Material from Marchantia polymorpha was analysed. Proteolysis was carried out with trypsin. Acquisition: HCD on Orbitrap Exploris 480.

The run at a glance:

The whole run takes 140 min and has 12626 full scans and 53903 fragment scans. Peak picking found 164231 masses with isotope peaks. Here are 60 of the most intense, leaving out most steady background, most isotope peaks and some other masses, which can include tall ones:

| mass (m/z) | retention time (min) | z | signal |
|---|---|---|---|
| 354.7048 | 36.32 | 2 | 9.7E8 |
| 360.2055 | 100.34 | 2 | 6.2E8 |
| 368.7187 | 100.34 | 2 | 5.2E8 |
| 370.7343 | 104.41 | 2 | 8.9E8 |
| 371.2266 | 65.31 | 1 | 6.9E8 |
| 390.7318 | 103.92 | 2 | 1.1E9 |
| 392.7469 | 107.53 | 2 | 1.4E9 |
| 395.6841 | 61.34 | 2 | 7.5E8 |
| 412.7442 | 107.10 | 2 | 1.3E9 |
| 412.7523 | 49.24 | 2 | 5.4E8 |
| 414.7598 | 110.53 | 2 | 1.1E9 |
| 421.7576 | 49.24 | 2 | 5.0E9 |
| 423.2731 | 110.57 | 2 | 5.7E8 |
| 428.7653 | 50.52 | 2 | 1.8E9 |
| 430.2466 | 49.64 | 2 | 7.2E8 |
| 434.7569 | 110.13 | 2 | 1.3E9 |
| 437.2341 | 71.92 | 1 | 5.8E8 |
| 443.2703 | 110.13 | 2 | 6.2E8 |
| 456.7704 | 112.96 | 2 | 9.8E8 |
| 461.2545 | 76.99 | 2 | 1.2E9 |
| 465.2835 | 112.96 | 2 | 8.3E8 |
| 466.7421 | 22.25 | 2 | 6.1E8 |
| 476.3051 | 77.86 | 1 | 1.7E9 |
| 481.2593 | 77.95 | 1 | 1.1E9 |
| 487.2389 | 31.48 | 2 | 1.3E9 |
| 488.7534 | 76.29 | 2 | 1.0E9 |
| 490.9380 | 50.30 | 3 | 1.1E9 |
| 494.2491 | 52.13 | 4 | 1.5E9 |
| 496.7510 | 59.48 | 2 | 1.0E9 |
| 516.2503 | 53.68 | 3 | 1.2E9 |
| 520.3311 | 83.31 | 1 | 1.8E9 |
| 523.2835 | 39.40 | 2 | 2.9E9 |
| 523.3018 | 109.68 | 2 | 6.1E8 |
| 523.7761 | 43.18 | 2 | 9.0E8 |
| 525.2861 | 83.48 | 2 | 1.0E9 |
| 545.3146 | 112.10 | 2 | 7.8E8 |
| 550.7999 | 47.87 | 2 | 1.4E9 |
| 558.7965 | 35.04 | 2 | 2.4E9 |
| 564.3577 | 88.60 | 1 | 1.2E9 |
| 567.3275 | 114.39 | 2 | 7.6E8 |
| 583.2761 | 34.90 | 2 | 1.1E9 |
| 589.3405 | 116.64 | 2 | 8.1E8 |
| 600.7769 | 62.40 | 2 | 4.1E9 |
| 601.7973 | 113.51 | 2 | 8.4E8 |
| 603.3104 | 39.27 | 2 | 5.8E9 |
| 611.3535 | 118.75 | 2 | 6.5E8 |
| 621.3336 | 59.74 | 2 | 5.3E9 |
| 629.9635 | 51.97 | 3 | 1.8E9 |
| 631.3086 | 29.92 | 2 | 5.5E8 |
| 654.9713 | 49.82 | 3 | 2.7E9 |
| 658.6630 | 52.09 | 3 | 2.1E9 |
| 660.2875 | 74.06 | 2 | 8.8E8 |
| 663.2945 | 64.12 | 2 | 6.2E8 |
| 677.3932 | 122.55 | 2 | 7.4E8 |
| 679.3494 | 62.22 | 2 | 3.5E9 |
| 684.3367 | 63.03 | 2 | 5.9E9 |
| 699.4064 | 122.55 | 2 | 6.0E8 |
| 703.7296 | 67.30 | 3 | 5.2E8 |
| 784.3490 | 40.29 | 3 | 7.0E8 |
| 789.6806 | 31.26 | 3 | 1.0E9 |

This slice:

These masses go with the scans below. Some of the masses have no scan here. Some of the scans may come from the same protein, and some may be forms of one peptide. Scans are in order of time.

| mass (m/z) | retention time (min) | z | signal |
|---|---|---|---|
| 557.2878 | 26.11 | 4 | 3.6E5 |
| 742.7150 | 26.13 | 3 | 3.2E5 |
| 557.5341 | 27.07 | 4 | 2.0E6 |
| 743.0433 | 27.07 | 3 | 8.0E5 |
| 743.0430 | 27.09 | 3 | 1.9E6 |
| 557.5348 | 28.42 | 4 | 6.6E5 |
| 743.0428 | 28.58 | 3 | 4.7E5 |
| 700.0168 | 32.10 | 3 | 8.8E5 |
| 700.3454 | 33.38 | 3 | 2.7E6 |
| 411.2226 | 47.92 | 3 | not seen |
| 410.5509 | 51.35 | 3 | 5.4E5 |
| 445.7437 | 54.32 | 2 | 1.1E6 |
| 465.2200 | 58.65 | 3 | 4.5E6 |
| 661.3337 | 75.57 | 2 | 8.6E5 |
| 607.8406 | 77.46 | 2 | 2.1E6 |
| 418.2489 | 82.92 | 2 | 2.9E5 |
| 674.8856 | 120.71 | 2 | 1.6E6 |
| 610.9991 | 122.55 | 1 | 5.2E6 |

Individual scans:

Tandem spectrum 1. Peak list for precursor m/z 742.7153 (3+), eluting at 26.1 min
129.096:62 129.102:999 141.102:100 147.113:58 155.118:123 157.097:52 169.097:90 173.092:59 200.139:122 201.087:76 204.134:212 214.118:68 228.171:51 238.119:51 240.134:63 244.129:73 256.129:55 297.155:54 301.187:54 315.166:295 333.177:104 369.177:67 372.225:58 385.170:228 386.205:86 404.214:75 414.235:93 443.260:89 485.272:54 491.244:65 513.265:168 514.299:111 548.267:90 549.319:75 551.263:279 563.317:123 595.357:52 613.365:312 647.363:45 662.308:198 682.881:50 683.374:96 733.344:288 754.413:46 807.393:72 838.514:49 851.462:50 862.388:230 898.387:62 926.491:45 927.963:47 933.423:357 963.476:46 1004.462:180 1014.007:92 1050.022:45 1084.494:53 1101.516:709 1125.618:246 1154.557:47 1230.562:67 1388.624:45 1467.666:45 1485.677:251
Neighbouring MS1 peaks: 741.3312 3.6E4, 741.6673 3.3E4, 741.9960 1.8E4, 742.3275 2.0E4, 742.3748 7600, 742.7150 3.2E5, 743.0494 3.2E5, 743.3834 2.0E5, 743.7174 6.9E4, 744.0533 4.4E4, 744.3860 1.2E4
Candidate peptides:
  KATAAAVKPSAEPAAEANGSAEGK 0.99
Source protein: Clu domain-containing protein (Mp_6g08800, A0AAF6BQ08)
Labelled peaks: 129.102 is y1-H2O, 1101.516 is y12, 933.423 is y10, 613.365 is b7, 315.166 is y3-H2O, 733.344 is y8, 551.263 is y12(2+), 1485.677 is y16, 1125.618 is b12, 862.388 is y9, 385.170 is internal PSAE, 204.134 is y2, 662.308 is y7, 1004.462 is y11, 563.317 is b12(2+), 200.139 is b2, 514.299 is b6, 333.177 is y3, 141.102 is internal PA-CO, 1014.007 is y22(2+), 169.097 is internal PA, 548.267 is y6, 443.260 is b5, 386.205 is y4-H2O, 201.087 is internal AE, 404.214 is y4, 244.129 is internal ATA, 807.393 is y17(2+), 214.118 is internal AAA, 369.177 is internal AEPA, 1230.562 is y13, 491.244 is y5, 240.134 is internal PAA, 173.092 is internal AT, 147.113 is y1, 372.225 is b4, 256.129 is internal PSA, 301.187 is b3, 1084.494 is y12-NH3, 595.357 is b7-H2O, 228.171 is internal VK, 238.119 is internal PSA-H2O, 682.881 is b15(2+), 838.514 is b9, 927.963 is y20(2+), 963.476 is y21(2+), 1467.666 is y16-H2O, 647.363 is b14(2+), 1388.624 is y15

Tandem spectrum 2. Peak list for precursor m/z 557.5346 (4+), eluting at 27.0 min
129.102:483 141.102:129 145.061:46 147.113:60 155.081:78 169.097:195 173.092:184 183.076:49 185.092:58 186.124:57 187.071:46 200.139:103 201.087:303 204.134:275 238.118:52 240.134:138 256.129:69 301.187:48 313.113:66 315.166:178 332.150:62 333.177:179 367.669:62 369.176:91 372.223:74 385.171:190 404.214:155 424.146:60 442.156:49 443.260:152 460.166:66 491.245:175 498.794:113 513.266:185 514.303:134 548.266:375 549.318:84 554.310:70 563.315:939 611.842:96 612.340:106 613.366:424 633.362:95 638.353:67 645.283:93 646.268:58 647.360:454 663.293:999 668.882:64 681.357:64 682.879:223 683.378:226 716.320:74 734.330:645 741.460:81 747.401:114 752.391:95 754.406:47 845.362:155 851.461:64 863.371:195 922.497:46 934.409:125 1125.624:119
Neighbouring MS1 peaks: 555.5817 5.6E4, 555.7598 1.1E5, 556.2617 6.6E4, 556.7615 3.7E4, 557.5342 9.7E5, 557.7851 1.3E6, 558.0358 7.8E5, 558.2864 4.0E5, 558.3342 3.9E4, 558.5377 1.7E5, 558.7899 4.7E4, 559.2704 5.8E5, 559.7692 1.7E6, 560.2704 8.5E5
Relative to scan 1, this peptide measures about 0.99 Da heavier. Shared peaks include scan 1's b14(2+), b15(2+), y1, y2, y3, y4, y5 and y6. Moved by the same mass: scan 1's y7 to 663.293, y8 to 734.330, y9 to 863.371, y10 to 934.409.
Candidate peptides:
  KATAAAVKPSAEPAAEAN(deam)GSAEGK 0.99
Source protein: Clu domain-containing protein (Mp_6g08800, A0AAF6BQ08)
Labelled peaks: 663.293 is y7, 563.315 is b12(2+), 734.330 is y8, 129.102 is y1-H2O, 647.360 is b14(2+), 613.366 is b7, 548.266 is y6, 201.087 is internal AE, 204.134 is y2, 683.378 is b15(2+) isotope, 682.879 is b15(2+), 863.371 is y9, 169.097 is internal PA, 385.171 is internal PSAE, 173.092 is internal AT, 333.177 is y3, 315.166 is y3-H2O, 491.245 is y5, 845.362 is y9-H2O, 404.214 is y4, 443.260 is b5, 240.134 is internal PAA, 141.102 is internal PA-CO, 934.409 is y10, 1125.624 is b12, 747.401 is b16(2+), 498.794 is b11(2+), 612.340 is b13(2+) isotope, 200.139 is b2, 611.842 is b13(2+), 645.283 is y7-H2O, 369.176 is internal AEPA, 741.460 is b8, 155.081 is internal AT-H2O, 372.223 is b4, 716.320 is y8-H2O, 554.310 is b12-H2O(2+), 256.129 is internal PSA, 638.353 is b14-H2O(2+), 367.669 is y8(2+), 332.150 is y7(2+), 147.113 is y1, 646.268 is y7-NH3, 185.092 is internal PS, 186.124 is y2-H2O, 238.118 is internal PSA-H2O, 183.076 is internal AE-H2O, 301.187 is b3, 145.061 is internal GS, 187.071 is internal AN(deam)

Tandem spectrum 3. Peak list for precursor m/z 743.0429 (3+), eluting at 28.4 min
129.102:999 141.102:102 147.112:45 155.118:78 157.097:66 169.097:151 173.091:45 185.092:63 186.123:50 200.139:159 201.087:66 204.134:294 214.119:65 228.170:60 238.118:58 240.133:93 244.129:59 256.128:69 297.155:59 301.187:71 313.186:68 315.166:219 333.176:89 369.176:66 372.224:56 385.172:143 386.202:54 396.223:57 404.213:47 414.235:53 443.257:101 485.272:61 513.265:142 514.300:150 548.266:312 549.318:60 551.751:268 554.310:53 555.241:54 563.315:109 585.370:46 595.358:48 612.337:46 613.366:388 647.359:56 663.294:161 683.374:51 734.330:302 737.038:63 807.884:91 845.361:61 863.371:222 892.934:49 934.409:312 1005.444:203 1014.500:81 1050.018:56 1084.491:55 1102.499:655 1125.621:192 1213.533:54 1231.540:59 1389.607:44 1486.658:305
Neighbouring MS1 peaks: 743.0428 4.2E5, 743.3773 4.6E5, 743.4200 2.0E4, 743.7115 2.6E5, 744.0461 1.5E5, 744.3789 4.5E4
The same neutral mass as scan 2, in a different charge state. Recurring here: scan 2's y2, y3, y4, y6, y7, y8, y9 and y10.
Candidate peptides:
  KATAAAVKPSAEPAAEAN(deam)GSAEGK 0.99
Source protein: Clu domain-containing protein (Mp_6g08800, A0AAF6BQ08)
Labelled peaks: 129.102 is y1-H2O, 1102.499 is y12, 613.366 is b7, 548.266 is y6, 934.409 is y10, 1486.658 is y16, 734.330 is y8, 204.134 is y2, 551.751 is y12(2+), 863.371 is y9, 315.166 is y3-H2O, 1005.444 is y11, 1125.621 is b12, 663.294 is y7, 200.139 is b2, 169.097 is internal PA, 514.300 is b6, 385.172 is internal PSAE, 563.315 is b12(2+), 141.102 is internal PA-CO, 443.257 is b5, 240.133 is internal PAA, 807.884 is y17(2+), 333.176 is y3, 1014.500 is y22(2+), 301.187 is b3, 256.128 is internal PSA, 313.186 is internal KPS, 157.097 is internal PS-CO, 201.087 is internal AE, 369.176 is internal AEPA, 214.119 is internal AAA, 185.092 is internal PS, 737.038 is prec-H2O(3+), 845.361 is y9-H2O, 228.170 is internal VK, 244.129 is internal ATA, 1231.540 is y13, 238.118 is internal PSA-H2O, 372.224 is b4, 647.359 is b14(2+), 1050.018 is y23(2+), 1084.491 is y12-H2O, 555.241 is internal PAAEAN(deam), 386.202 is y4-H2O, 1213.533 is y13-H2O, 554.310 is b12-H2O(2+), 186.123 is y2-H2O, 892.934 is y19(2+), 595.358 is b7-H2O, 404.213 is y4, 585.370 is a7, 147.112 is y1, 173.091 is internal AT, 1389.607 is y15

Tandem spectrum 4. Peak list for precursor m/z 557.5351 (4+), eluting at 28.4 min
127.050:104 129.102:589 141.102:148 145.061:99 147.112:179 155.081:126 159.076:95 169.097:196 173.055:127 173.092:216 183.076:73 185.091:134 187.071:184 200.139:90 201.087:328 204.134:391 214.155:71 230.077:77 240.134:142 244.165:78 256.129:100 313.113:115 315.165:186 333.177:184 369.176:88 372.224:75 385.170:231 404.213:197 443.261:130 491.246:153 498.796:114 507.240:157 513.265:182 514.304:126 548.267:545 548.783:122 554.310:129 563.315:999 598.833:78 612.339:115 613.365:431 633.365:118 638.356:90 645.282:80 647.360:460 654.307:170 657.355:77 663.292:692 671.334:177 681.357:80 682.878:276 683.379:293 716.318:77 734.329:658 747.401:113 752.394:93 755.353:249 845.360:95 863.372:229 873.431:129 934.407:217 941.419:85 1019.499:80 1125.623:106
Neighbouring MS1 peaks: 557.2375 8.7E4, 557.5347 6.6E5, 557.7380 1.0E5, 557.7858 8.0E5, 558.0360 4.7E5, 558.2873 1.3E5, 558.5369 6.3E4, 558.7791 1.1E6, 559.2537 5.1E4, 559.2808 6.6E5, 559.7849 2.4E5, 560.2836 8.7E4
Same precursor as scan 2. The peaks in common include scan 2's y3, y4, y5, y6, y7, y8, y9 and y10.
Candidate peptides:
  KATAAAVKPSAEPAAEAN(deam)GSAEGK 0.99
Source protein: Clu domain-containing protein (Mp_6g08800, A0AAF6BQ08)
Labelled peaks: 563.315 is b12(2+), 663.292 is y7, 734.329 is y8, 129.102 is y1-H2O, 548.267 is y6, 647.360 is b14(2+), 613.365 is b7, 204.134 is y2, 201.087 is internal AE, 683.379 is b15(2+) isotope, 682.878 is b15(2+), 385.170 is internal PSAE, 863.372 is y9, 934.407 is y10, 173.092 is internal AT, 404.213 is y4, 169.097 is internal PA, 315.165 is y3-H2O, 333.177 is y3, 187.071 is internal AN(deam), 147.112 is y1, 491.246 is y5, 141.102 is internal PA-CO, 240.134 is internal PAA, 185.091 is internal PS, 443.261 is b5, 554.310 is b12-H2O(2+), 173.055 is internal N(deam)G, 155.081 is internal AT-H2O, 498.796 is b11(2+), 747.401 is b16(2+), 1125.623 is b12, 127.050 is internal GS-H2O, 256.129 is internal PSA, 145.061 is internal GS, 159.076 is internal SA, 845.360 is y9-H2O, 638.356 is b14-H2O(2+), 200.139 is b2, 369.176 is internal AEPA, 645.282 is y7-H2O, 716.318 is y8-H2O, 372.224 is b4, 183.076 is internal AE-H2O

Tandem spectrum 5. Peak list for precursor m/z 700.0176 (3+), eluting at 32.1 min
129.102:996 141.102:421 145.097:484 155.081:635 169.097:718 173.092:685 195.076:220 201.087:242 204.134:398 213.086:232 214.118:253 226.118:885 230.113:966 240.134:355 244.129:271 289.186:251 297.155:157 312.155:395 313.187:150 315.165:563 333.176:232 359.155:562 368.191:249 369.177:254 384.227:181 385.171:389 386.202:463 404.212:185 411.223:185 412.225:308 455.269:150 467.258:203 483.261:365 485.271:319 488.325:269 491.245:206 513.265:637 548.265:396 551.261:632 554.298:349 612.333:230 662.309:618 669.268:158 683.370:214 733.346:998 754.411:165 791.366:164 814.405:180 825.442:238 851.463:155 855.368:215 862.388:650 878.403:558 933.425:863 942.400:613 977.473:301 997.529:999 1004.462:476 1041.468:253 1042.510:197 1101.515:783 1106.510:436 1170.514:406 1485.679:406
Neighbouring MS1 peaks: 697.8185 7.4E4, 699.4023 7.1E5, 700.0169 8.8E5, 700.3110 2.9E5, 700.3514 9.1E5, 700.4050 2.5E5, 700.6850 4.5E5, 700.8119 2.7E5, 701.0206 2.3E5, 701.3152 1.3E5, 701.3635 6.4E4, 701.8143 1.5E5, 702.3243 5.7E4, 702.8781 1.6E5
Against scan 1, this peptide measures about 128.09 Da lighter. Recurring here: scan 1's y7, y8, y9, y10, y11, y12, y12(2+) and y16. Moved by the same mass: scan 1's b3 to 173.092 (b2 here), b4 to 244.129 (b3 here), b5 to 315.165 (b4 here), b6 to 386.202 (b5 here), b7 to 485.271 (b6 here).
Candidate peptides:
  ATAAAVKPSAEPAAEANGSAEGK 0.99
Source protein: Clu domain-containing protein (Mp_6g08800, A0AAF6BQ08)
Labelled peaks: 997.529 is b11, 733.346 is y8, 129.102 is y1-H2O, 226.118 is b3-H2O, 933.425 is y10, 1101.515 is y12, 169.097 is internal PA, 173.092 is b2, 862.388 is y9, 155.081 is b2-H2O, 551.261 is y12(2+), 662.309 is y7, 315.165 is b4, 145.097 is a2, 1004.462 is y11, 386.202 is b5, 141.102 is internal PA-CO, 1485.679 is y16, 204.134 is y2, 548.265 is y6, 385.171 is internal PSAE, 240.134 is internal PAA, 485.271 is b6, 244.129 is b3, 369.177 is internal AEPA, 214.118 is internal AAA, 368.191 is b5-H2O, 201.087 is internal AE, 333.176 is y3, 491.245 is y5, 467.258 is b6-H2O, 404.212 is y4, 297.155 is b4-H2O, 851.463 is b10-NH3, 313.187 is internal KPS

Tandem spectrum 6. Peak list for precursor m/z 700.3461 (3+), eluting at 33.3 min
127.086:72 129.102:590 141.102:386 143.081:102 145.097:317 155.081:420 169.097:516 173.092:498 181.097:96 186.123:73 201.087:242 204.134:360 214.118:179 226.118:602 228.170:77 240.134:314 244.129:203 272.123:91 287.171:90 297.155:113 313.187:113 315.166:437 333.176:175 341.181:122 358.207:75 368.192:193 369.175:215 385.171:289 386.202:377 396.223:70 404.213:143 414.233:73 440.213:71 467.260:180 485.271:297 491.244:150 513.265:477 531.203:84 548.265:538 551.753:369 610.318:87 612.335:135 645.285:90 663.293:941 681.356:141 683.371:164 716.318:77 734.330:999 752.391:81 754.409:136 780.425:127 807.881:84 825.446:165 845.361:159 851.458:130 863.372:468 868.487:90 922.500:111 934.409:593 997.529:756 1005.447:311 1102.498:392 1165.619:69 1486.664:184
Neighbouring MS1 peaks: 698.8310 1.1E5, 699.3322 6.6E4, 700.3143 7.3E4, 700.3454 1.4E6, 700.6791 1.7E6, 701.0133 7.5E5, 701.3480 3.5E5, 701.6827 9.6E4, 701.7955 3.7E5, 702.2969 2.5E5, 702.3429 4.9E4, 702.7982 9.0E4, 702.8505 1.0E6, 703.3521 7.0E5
Against scan 5, the neutral mass is about 0.99 Da heavier. Recurring here: scan 5's b5, b6, b11, y2, y3, y4, y5 and y6. Shifted by that mass: scan 5's y7 to 663.293, y8 to 734.330, y9 to 863.372, y10 to 934.409, y11 to 1005.447.
Candidate peptides:
  ATAAAVKPSAEPAAEAN(deam)GSAEGK 0.99
Source protein: Clu domain-containing protein (Mp_6g08800, A0AAF6BQ08)
Labelled peaks: 734.330 is y8, 663.293 is y7, 997.529 is b11, 226.118 is b3-H2O, 934.409 is y10, 129.102 is y1-H2O, 548.265 is y6, 169.097 is internal PA, 173.092 is b2, 863.372 is y9, 315.166 is b4, 155.081 is b2-H2O, 1102.498 is y12, 141.102 is internal PA-CO, 386.202 is b5, 551.753 is y12(2+), 204.134 is y2, 145.097 is a2, 240.134 is internal PAA, 1005.447 is y11, 485.271 is b6, 385.171 is internal PSAE, 201.087 is internal AE, 369.175 is internal AEPA, 244.129 is b3, 368.192 is b5-H2O, 1486.664 is y16, 467.260 is b6-H2O, 214.118 is internal AAA, 333.176 is y3, 845.361 is y9-H2O, 491.244 is y5, 404.213 is y4, 851.458 is b10-NH3, 780.425 is b9-NH3, 297.155 is b4-H2O, 313.187 is internal KPS, 143.081 is internal AA, 272.123 is internal AAE, 287.171 is a4, 645.285 is y7-H2O, 868.487 is b10, 610.318 is b14-NH3(2+), 807.881 is y17(2+), 716.318 is y8-H2O, 228.170 is internal VK, 358.207 is a5, 186.123 is y2-H2O, 440.213 is internal PAAEA, 1165.619 is b13

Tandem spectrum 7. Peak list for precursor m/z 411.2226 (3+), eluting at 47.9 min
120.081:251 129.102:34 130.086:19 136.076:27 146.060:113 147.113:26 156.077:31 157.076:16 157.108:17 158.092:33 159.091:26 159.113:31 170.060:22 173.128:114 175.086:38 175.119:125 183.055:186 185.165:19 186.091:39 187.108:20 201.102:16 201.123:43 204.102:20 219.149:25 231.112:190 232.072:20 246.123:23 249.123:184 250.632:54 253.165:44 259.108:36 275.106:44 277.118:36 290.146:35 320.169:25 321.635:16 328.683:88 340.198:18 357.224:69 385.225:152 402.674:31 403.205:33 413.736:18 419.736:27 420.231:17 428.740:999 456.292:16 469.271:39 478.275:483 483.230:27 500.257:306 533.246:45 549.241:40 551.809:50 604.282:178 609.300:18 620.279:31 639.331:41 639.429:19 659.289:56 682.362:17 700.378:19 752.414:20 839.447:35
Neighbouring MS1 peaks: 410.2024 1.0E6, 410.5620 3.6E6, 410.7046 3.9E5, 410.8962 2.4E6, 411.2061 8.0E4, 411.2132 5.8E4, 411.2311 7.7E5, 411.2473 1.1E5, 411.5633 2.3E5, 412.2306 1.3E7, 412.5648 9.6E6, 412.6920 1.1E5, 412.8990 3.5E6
Candidate peptides:
  EFVSLRPGGGGR 0.99
Source protein: MI domain-containing protein (AXG93_960s1220, A0A176VG49)
Labelled peaks: 428.740 is y9(2+), 478.275 is y10(2+), 500.257 is y6, 120.081 is imm(F), 249.123 is a2, 385.225 is y8(2+), 175.119 is y1, 173.128 is internal SL-CO, 328.683 is y7(2+), 357.224 is internal SLR, 250.632 is y6(2+), 551.809 is y11(2+), 201.123 is internal SL, 639.331 is y7-NH3, 469.271 is y10-H2O(2+), 277.118 is b2, 259.108 is b2-H2O, 839.447 is y9-NH3, 158.092 is y1-NH3, 403.205 is y5, 159.113 is internal VS-CO, 419.736 is y9-H2O(2+), 483.230 is y6-NH3, 320.169 is y7-NH3(2+), 187.108 is internal VS, 752.414 is y8-NH3, 157.108 is y1-H2O, 420.231 is y9-NH3(2+), 456.292 is internal VSLR

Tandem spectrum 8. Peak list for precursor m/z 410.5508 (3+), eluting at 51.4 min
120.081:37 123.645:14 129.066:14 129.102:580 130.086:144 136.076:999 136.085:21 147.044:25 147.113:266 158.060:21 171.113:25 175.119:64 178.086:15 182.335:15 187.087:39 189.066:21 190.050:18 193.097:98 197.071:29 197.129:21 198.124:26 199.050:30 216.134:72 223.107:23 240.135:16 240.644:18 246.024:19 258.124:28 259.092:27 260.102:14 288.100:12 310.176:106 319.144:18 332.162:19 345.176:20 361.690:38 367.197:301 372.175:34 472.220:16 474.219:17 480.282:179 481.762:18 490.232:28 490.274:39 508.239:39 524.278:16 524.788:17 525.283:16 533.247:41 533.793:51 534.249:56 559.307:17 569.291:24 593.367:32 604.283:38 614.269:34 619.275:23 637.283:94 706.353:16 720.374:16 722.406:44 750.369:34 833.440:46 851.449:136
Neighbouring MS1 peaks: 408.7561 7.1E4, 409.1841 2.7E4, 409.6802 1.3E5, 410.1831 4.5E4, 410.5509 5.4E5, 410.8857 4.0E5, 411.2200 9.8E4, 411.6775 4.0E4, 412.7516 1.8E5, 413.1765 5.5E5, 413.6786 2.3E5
Candidate peptides:
  YSKEELLGYK 0.99
Source protein: MI domain-containing protein (AXG93_960s1220, A0A176VG49)
Labelled peaks: 136.076 is imm(Y), 129.102 is y1-H2O, 367.197 is y3, 147.113 is y1, 480.282 is y4, 130.086 is y1-NH3, 851.449 is y7, 310.176 is y2, 637.283 is b5, 216.134 is internal SK, 533.793 is y9(2+), 833.440 is y7-H2O, 722.406 is y6, 490.274 is y8(2+), 508.239 is b4, 372.175 is internal EEL, 750.369 is b6, 593.367 is y5, 490.232 is b4-H2O, 259.092 is internal EE, 198.124 is internal SK-H2O, 171.113 is internal LG, 619.275 is b5-H2O, 223.107 is a2, 345.176 is internal SKE, 240.644 is y4(2+), 481.762 is y8-NH3(2+), 319.144 is b5(2+), 474.219 is internal SKEE, 524.788 is y9-H2O(2+), 525.283 is y9-NH3(2+)

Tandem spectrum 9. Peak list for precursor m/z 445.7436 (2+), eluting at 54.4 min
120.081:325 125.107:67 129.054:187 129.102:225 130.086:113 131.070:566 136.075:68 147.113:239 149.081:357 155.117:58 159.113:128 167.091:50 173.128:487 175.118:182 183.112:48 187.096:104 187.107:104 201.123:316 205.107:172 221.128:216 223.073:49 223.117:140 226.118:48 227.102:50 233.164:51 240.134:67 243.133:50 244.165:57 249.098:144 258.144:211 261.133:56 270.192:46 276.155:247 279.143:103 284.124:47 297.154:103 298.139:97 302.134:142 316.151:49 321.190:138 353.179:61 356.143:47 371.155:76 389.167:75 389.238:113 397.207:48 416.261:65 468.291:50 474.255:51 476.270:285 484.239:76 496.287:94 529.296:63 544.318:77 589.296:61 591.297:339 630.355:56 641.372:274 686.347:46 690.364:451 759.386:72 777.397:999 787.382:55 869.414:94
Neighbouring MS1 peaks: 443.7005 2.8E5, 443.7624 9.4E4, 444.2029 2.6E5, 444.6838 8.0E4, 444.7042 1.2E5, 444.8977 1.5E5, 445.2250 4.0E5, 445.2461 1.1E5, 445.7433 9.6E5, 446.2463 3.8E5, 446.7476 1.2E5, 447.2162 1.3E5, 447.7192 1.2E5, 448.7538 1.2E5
Candidate peptides:
  LSVDSLEK 0.99
Source protein: Calponin-homology (CH) domain-containing protein (AXG93_1154s1670, A0A176WTV7)
Labelled peaks: 777.397 is y7, 173.128 is a2, 690.364 is y6, 591.297 is y5, 201.123 is b2, 476.270 is y4, 276.155 is y2, 147.113 is y1, 129.102 is y1-H2O, 258.144 is y2-H2O, 302.134 is internal SVD, 159.113 is internal SV-CO, 389.238 is y3, 130.086 is y1-NH3, 187.107 is internal SV, 298.139 is internal DSL-H2O, 484.239 is b5-H2O, 389.167 is internal SVDS, 759.386 is y7-H2O, 243.133 is internal LE, 316.151 is internal DSL, 397.207 is b4-H2O, 183.112 is b2-H2O, 284.124 is internal SVD-H2O

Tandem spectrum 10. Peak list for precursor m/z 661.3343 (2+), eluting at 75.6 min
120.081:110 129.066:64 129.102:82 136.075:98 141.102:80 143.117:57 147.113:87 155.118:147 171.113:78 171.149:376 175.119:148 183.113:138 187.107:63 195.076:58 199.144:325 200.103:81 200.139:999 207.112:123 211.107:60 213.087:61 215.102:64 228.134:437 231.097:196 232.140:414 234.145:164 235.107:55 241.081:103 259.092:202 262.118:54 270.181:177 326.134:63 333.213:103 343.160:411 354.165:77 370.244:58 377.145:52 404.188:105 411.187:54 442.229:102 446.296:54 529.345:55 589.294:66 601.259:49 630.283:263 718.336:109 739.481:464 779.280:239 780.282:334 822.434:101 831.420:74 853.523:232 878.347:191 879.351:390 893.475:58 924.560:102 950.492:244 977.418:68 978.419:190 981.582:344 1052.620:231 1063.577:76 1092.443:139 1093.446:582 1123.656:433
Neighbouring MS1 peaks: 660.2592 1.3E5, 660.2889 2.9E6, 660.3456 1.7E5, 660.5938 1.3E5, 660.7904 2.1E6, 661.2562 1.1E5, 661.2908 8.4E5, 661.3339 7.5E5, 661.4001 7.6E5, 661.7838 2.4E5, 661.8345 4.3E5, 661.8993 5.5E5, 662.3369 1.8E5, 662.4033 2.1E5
Candidate peptides:
  EELGADNFIVSK 0.90
Source protein: Enoyl reductase (ER) domain-containing protein (AXG93_4877s1060, A0A176WC89)
Labelled peaks: 950.492 is y9, 259.092 is b2, 231.097 is a2, 234.145 is y2, 120.081 is imm(F), 333.213 is y3, 241.081 is b2-H2O, 822.434 is y7, 147.113 is y1, 129.102 is y1-H2O, 354.165 is b3-H2O, 1063.577 is y10, 893.475 is y8, 411.187 is b4-H2O, 446.296 is y4
Probably mixed in: VVAAGANPIQIIR, charge 2, m/z 661.40; its peaks: 175.119 is y1, 199.144 is b2, 270.181 is b3, 529.345 is y4, 739.481 is y6, 853.523 is y7, 924.560 is y8, 981.582 is y9, 1052.620 is y10, 1123.656 is y11

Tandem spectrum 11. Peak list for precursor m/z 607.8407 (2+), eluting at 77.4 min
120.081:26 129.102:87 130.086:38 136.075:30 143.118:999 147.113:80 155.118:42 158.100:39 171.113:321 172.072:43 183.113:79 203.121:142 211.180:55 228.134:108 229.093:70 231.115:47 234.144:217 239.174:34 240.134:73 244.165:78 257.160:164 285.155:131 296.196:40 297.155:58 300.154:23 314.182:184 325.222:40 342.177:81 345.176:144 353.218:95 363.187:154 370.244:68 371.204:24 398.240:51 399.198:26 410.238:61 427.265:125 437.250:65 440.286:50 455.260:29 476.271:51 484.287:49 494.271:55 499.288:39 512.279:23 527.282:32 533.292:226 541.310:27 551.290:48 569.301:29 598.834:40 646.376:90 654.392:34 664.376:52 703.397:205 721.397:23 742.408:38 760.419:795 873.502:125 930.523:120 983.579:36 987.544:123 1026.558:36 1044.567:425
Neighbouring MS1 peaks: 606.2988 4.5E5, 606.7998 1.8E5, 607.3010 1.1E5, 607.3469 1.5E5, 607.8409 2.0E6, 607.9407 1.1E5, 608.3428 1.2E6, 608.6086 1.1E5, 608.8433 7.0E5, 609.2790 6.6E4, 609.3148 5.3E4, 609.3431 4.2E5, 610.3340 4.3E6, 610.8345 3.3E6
Candidate peptides:
  GLGGGLGGLGIESK 0.99
Source protein: Clu domain-containing protein (Mp_6g08800, A0AAF6BQ08)
Labelled peaks: 143.118 is a2, 760.419 is y8, 1044.567 is y12, 171.113 is b2, 533.292 is y5, 234.144 is y2, 703.397 is y7, 314.182 is a5, 257.160 is a4, 363.187 is y3, 345.176 is y3-H2O, 285.155 is b4, 873.502 is y9, 427.265 is a6, 987.544 is y11, 930.523 is y10, 228.134 is b3, 646.376 is y6, 129.102 is y1-H2O, 342.177 is b5, 147.113 is y1, 437.250 is y9(2+), 664.376 is b9-H2O, 476.271 is y4, 484.287 is a7, 551.290 is b8-H2O, 172.072 is internal GGG, 598.834 is prec-H2O(2+), 742.408 is y8-H2O, 130.086 is y1-NH3, 1026.558 is y12-H2O, 455.260 is b6, 569.301 is b8, 541.310 is a8, 300.154 is internal GIE, 721.397 is b10-H2O, 512.279 is b7

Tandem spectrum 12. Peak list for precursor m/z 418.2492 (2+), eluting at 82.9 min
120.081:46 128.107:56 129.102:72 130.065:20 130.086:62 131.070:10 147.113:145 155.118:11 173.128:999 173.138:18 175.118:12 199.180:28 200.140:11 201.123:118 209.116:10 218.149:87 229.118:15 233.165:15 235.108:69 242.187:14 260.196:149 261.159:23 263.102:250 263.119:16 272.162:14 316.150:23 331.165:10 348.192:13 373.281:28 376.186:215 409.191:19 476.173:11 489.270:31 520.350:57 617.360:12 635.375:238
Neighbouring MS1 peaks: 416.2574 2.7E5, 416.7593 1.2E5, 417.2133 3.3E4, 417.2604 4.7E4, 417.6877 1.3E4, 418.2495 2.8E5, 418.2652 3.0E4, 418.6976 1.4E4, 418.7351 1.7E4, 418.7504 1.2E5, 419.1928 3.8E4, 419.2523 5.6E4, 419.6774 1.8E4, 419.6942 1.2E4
Candidate peptides:
  SIDIFLK 0.80
Source protein: Uncharacterized protein (Mp_7g03290, A0AAF6BVP6), if the peptide is right
Labelled peaks: 173.128 is a2, 635.375 is y5, 376.186 is internal DIF, 260.196 is y2, 147.113 is y1, 201.123 is b2, 129.102 is y1-H2O, 130.086 is y1-NH3, 520.350 is y4, 120.081 is imm(F), 489.270 is internal IDIF, 261.159 is internal IF, 316.150 is b3, 229.118 is internal ID, 233.165 is internal IF-CO, 242.187 is y2-H2O, 617.360 is y5-H2O

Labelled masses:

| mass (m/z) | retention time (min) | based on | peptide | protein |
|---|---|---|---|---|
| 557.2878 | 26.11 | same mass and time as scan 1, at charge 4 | KATAAAVKPSAEPAAEANGSAEGK | Clu domain-containing protein (A0AAF6BQ08) |
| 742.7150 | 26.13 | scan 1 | KATAAAVKPSAEPAAEANGSAEGK | Clu domain-containing protein (A0AAF6BQ08) |
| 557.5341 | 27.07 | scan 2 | KATAAAVKPSAEPAAEAN(deam)GSAEGK | Clu domain-containing protein (A0AAF6BQ08) |
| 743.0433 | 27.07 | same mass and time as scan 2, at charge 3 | KATAAAVKPSAEPAAEAN(deam)GSAEGK | Clu domain-containing protein (A0AAF6BQ08) |
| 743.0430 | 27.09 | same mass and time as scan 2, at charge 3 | KATAAAVKPSAEPAAEAN(deam)GSAEGK | Clu domain-containing protein (A0AAF6BQ08) |
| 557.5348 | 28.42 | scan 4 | KATAAAVKPSAEPAAEAN(deam)GSAEGK | Clu domain-containing protein (A0AAF6BQ08) |
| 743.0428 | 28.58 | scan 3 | KATAAAVKPSAEPAAEAN(deam)GSAEGK | Clu domain-containing protein (A0AAF6BQ08) |
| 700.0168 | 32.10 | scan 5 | ATAAAVKPSAEPAAEANGSAEGK | Clu domain-containing protein (A0AAF6BQ08) |
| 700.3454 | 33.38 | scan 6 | ATAAAVKPSAEPAAEAN(deam)GSAEGK | Clu domain-containing protein (A0AAF6BQ08) |
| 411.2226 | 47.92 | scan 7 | EFVSLRPGGGGR | MI domain-containing protein (A0A176VG49) |
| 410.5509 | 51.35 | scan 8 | YSKEELLGYK | MI domain-containing protein (A0A176VG49) |
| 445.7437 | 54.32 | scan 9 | LSVDSLEK | Calponin-homology (CH) domain-containing protein (A0A176WTV7) |
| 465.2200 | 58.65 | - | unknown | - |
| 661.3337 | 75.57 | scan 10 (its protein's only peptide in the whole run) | EELGADNFIVSK | Enoyl reductase (ER) domain-containing protein (A0A176WC89) (rests on one peptide) |
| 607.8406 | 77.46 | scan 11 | GLGGGLGGLGIESK | Clu domain-containing protein (A0AAF6BQ08) |
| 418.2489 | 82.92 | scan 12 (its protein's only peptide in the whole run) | SIDIFLK (uncertain) | Uncharacterized protein (A0AAF6BVP6), if the peptide is right (rests on one peptide) |
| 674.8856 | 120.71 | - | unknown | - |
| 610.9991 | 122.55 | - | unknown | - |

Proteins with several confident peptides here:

- Scans 1, 2, 3, 4, 5, 6 and 11: 3 peptides of Clu domain-containing protein (Mp_6g08800, A0AAF6BQ08). These scans cover residues 1446-1469 and 1477-1490 of its 1500 residues.
- Scans 7 and 8: 2 peptides of MI domain-containing protein (AXG93_960s1220, A0A176VG49). These scans cover residues 33-44 and 104-113 of its 890 residues.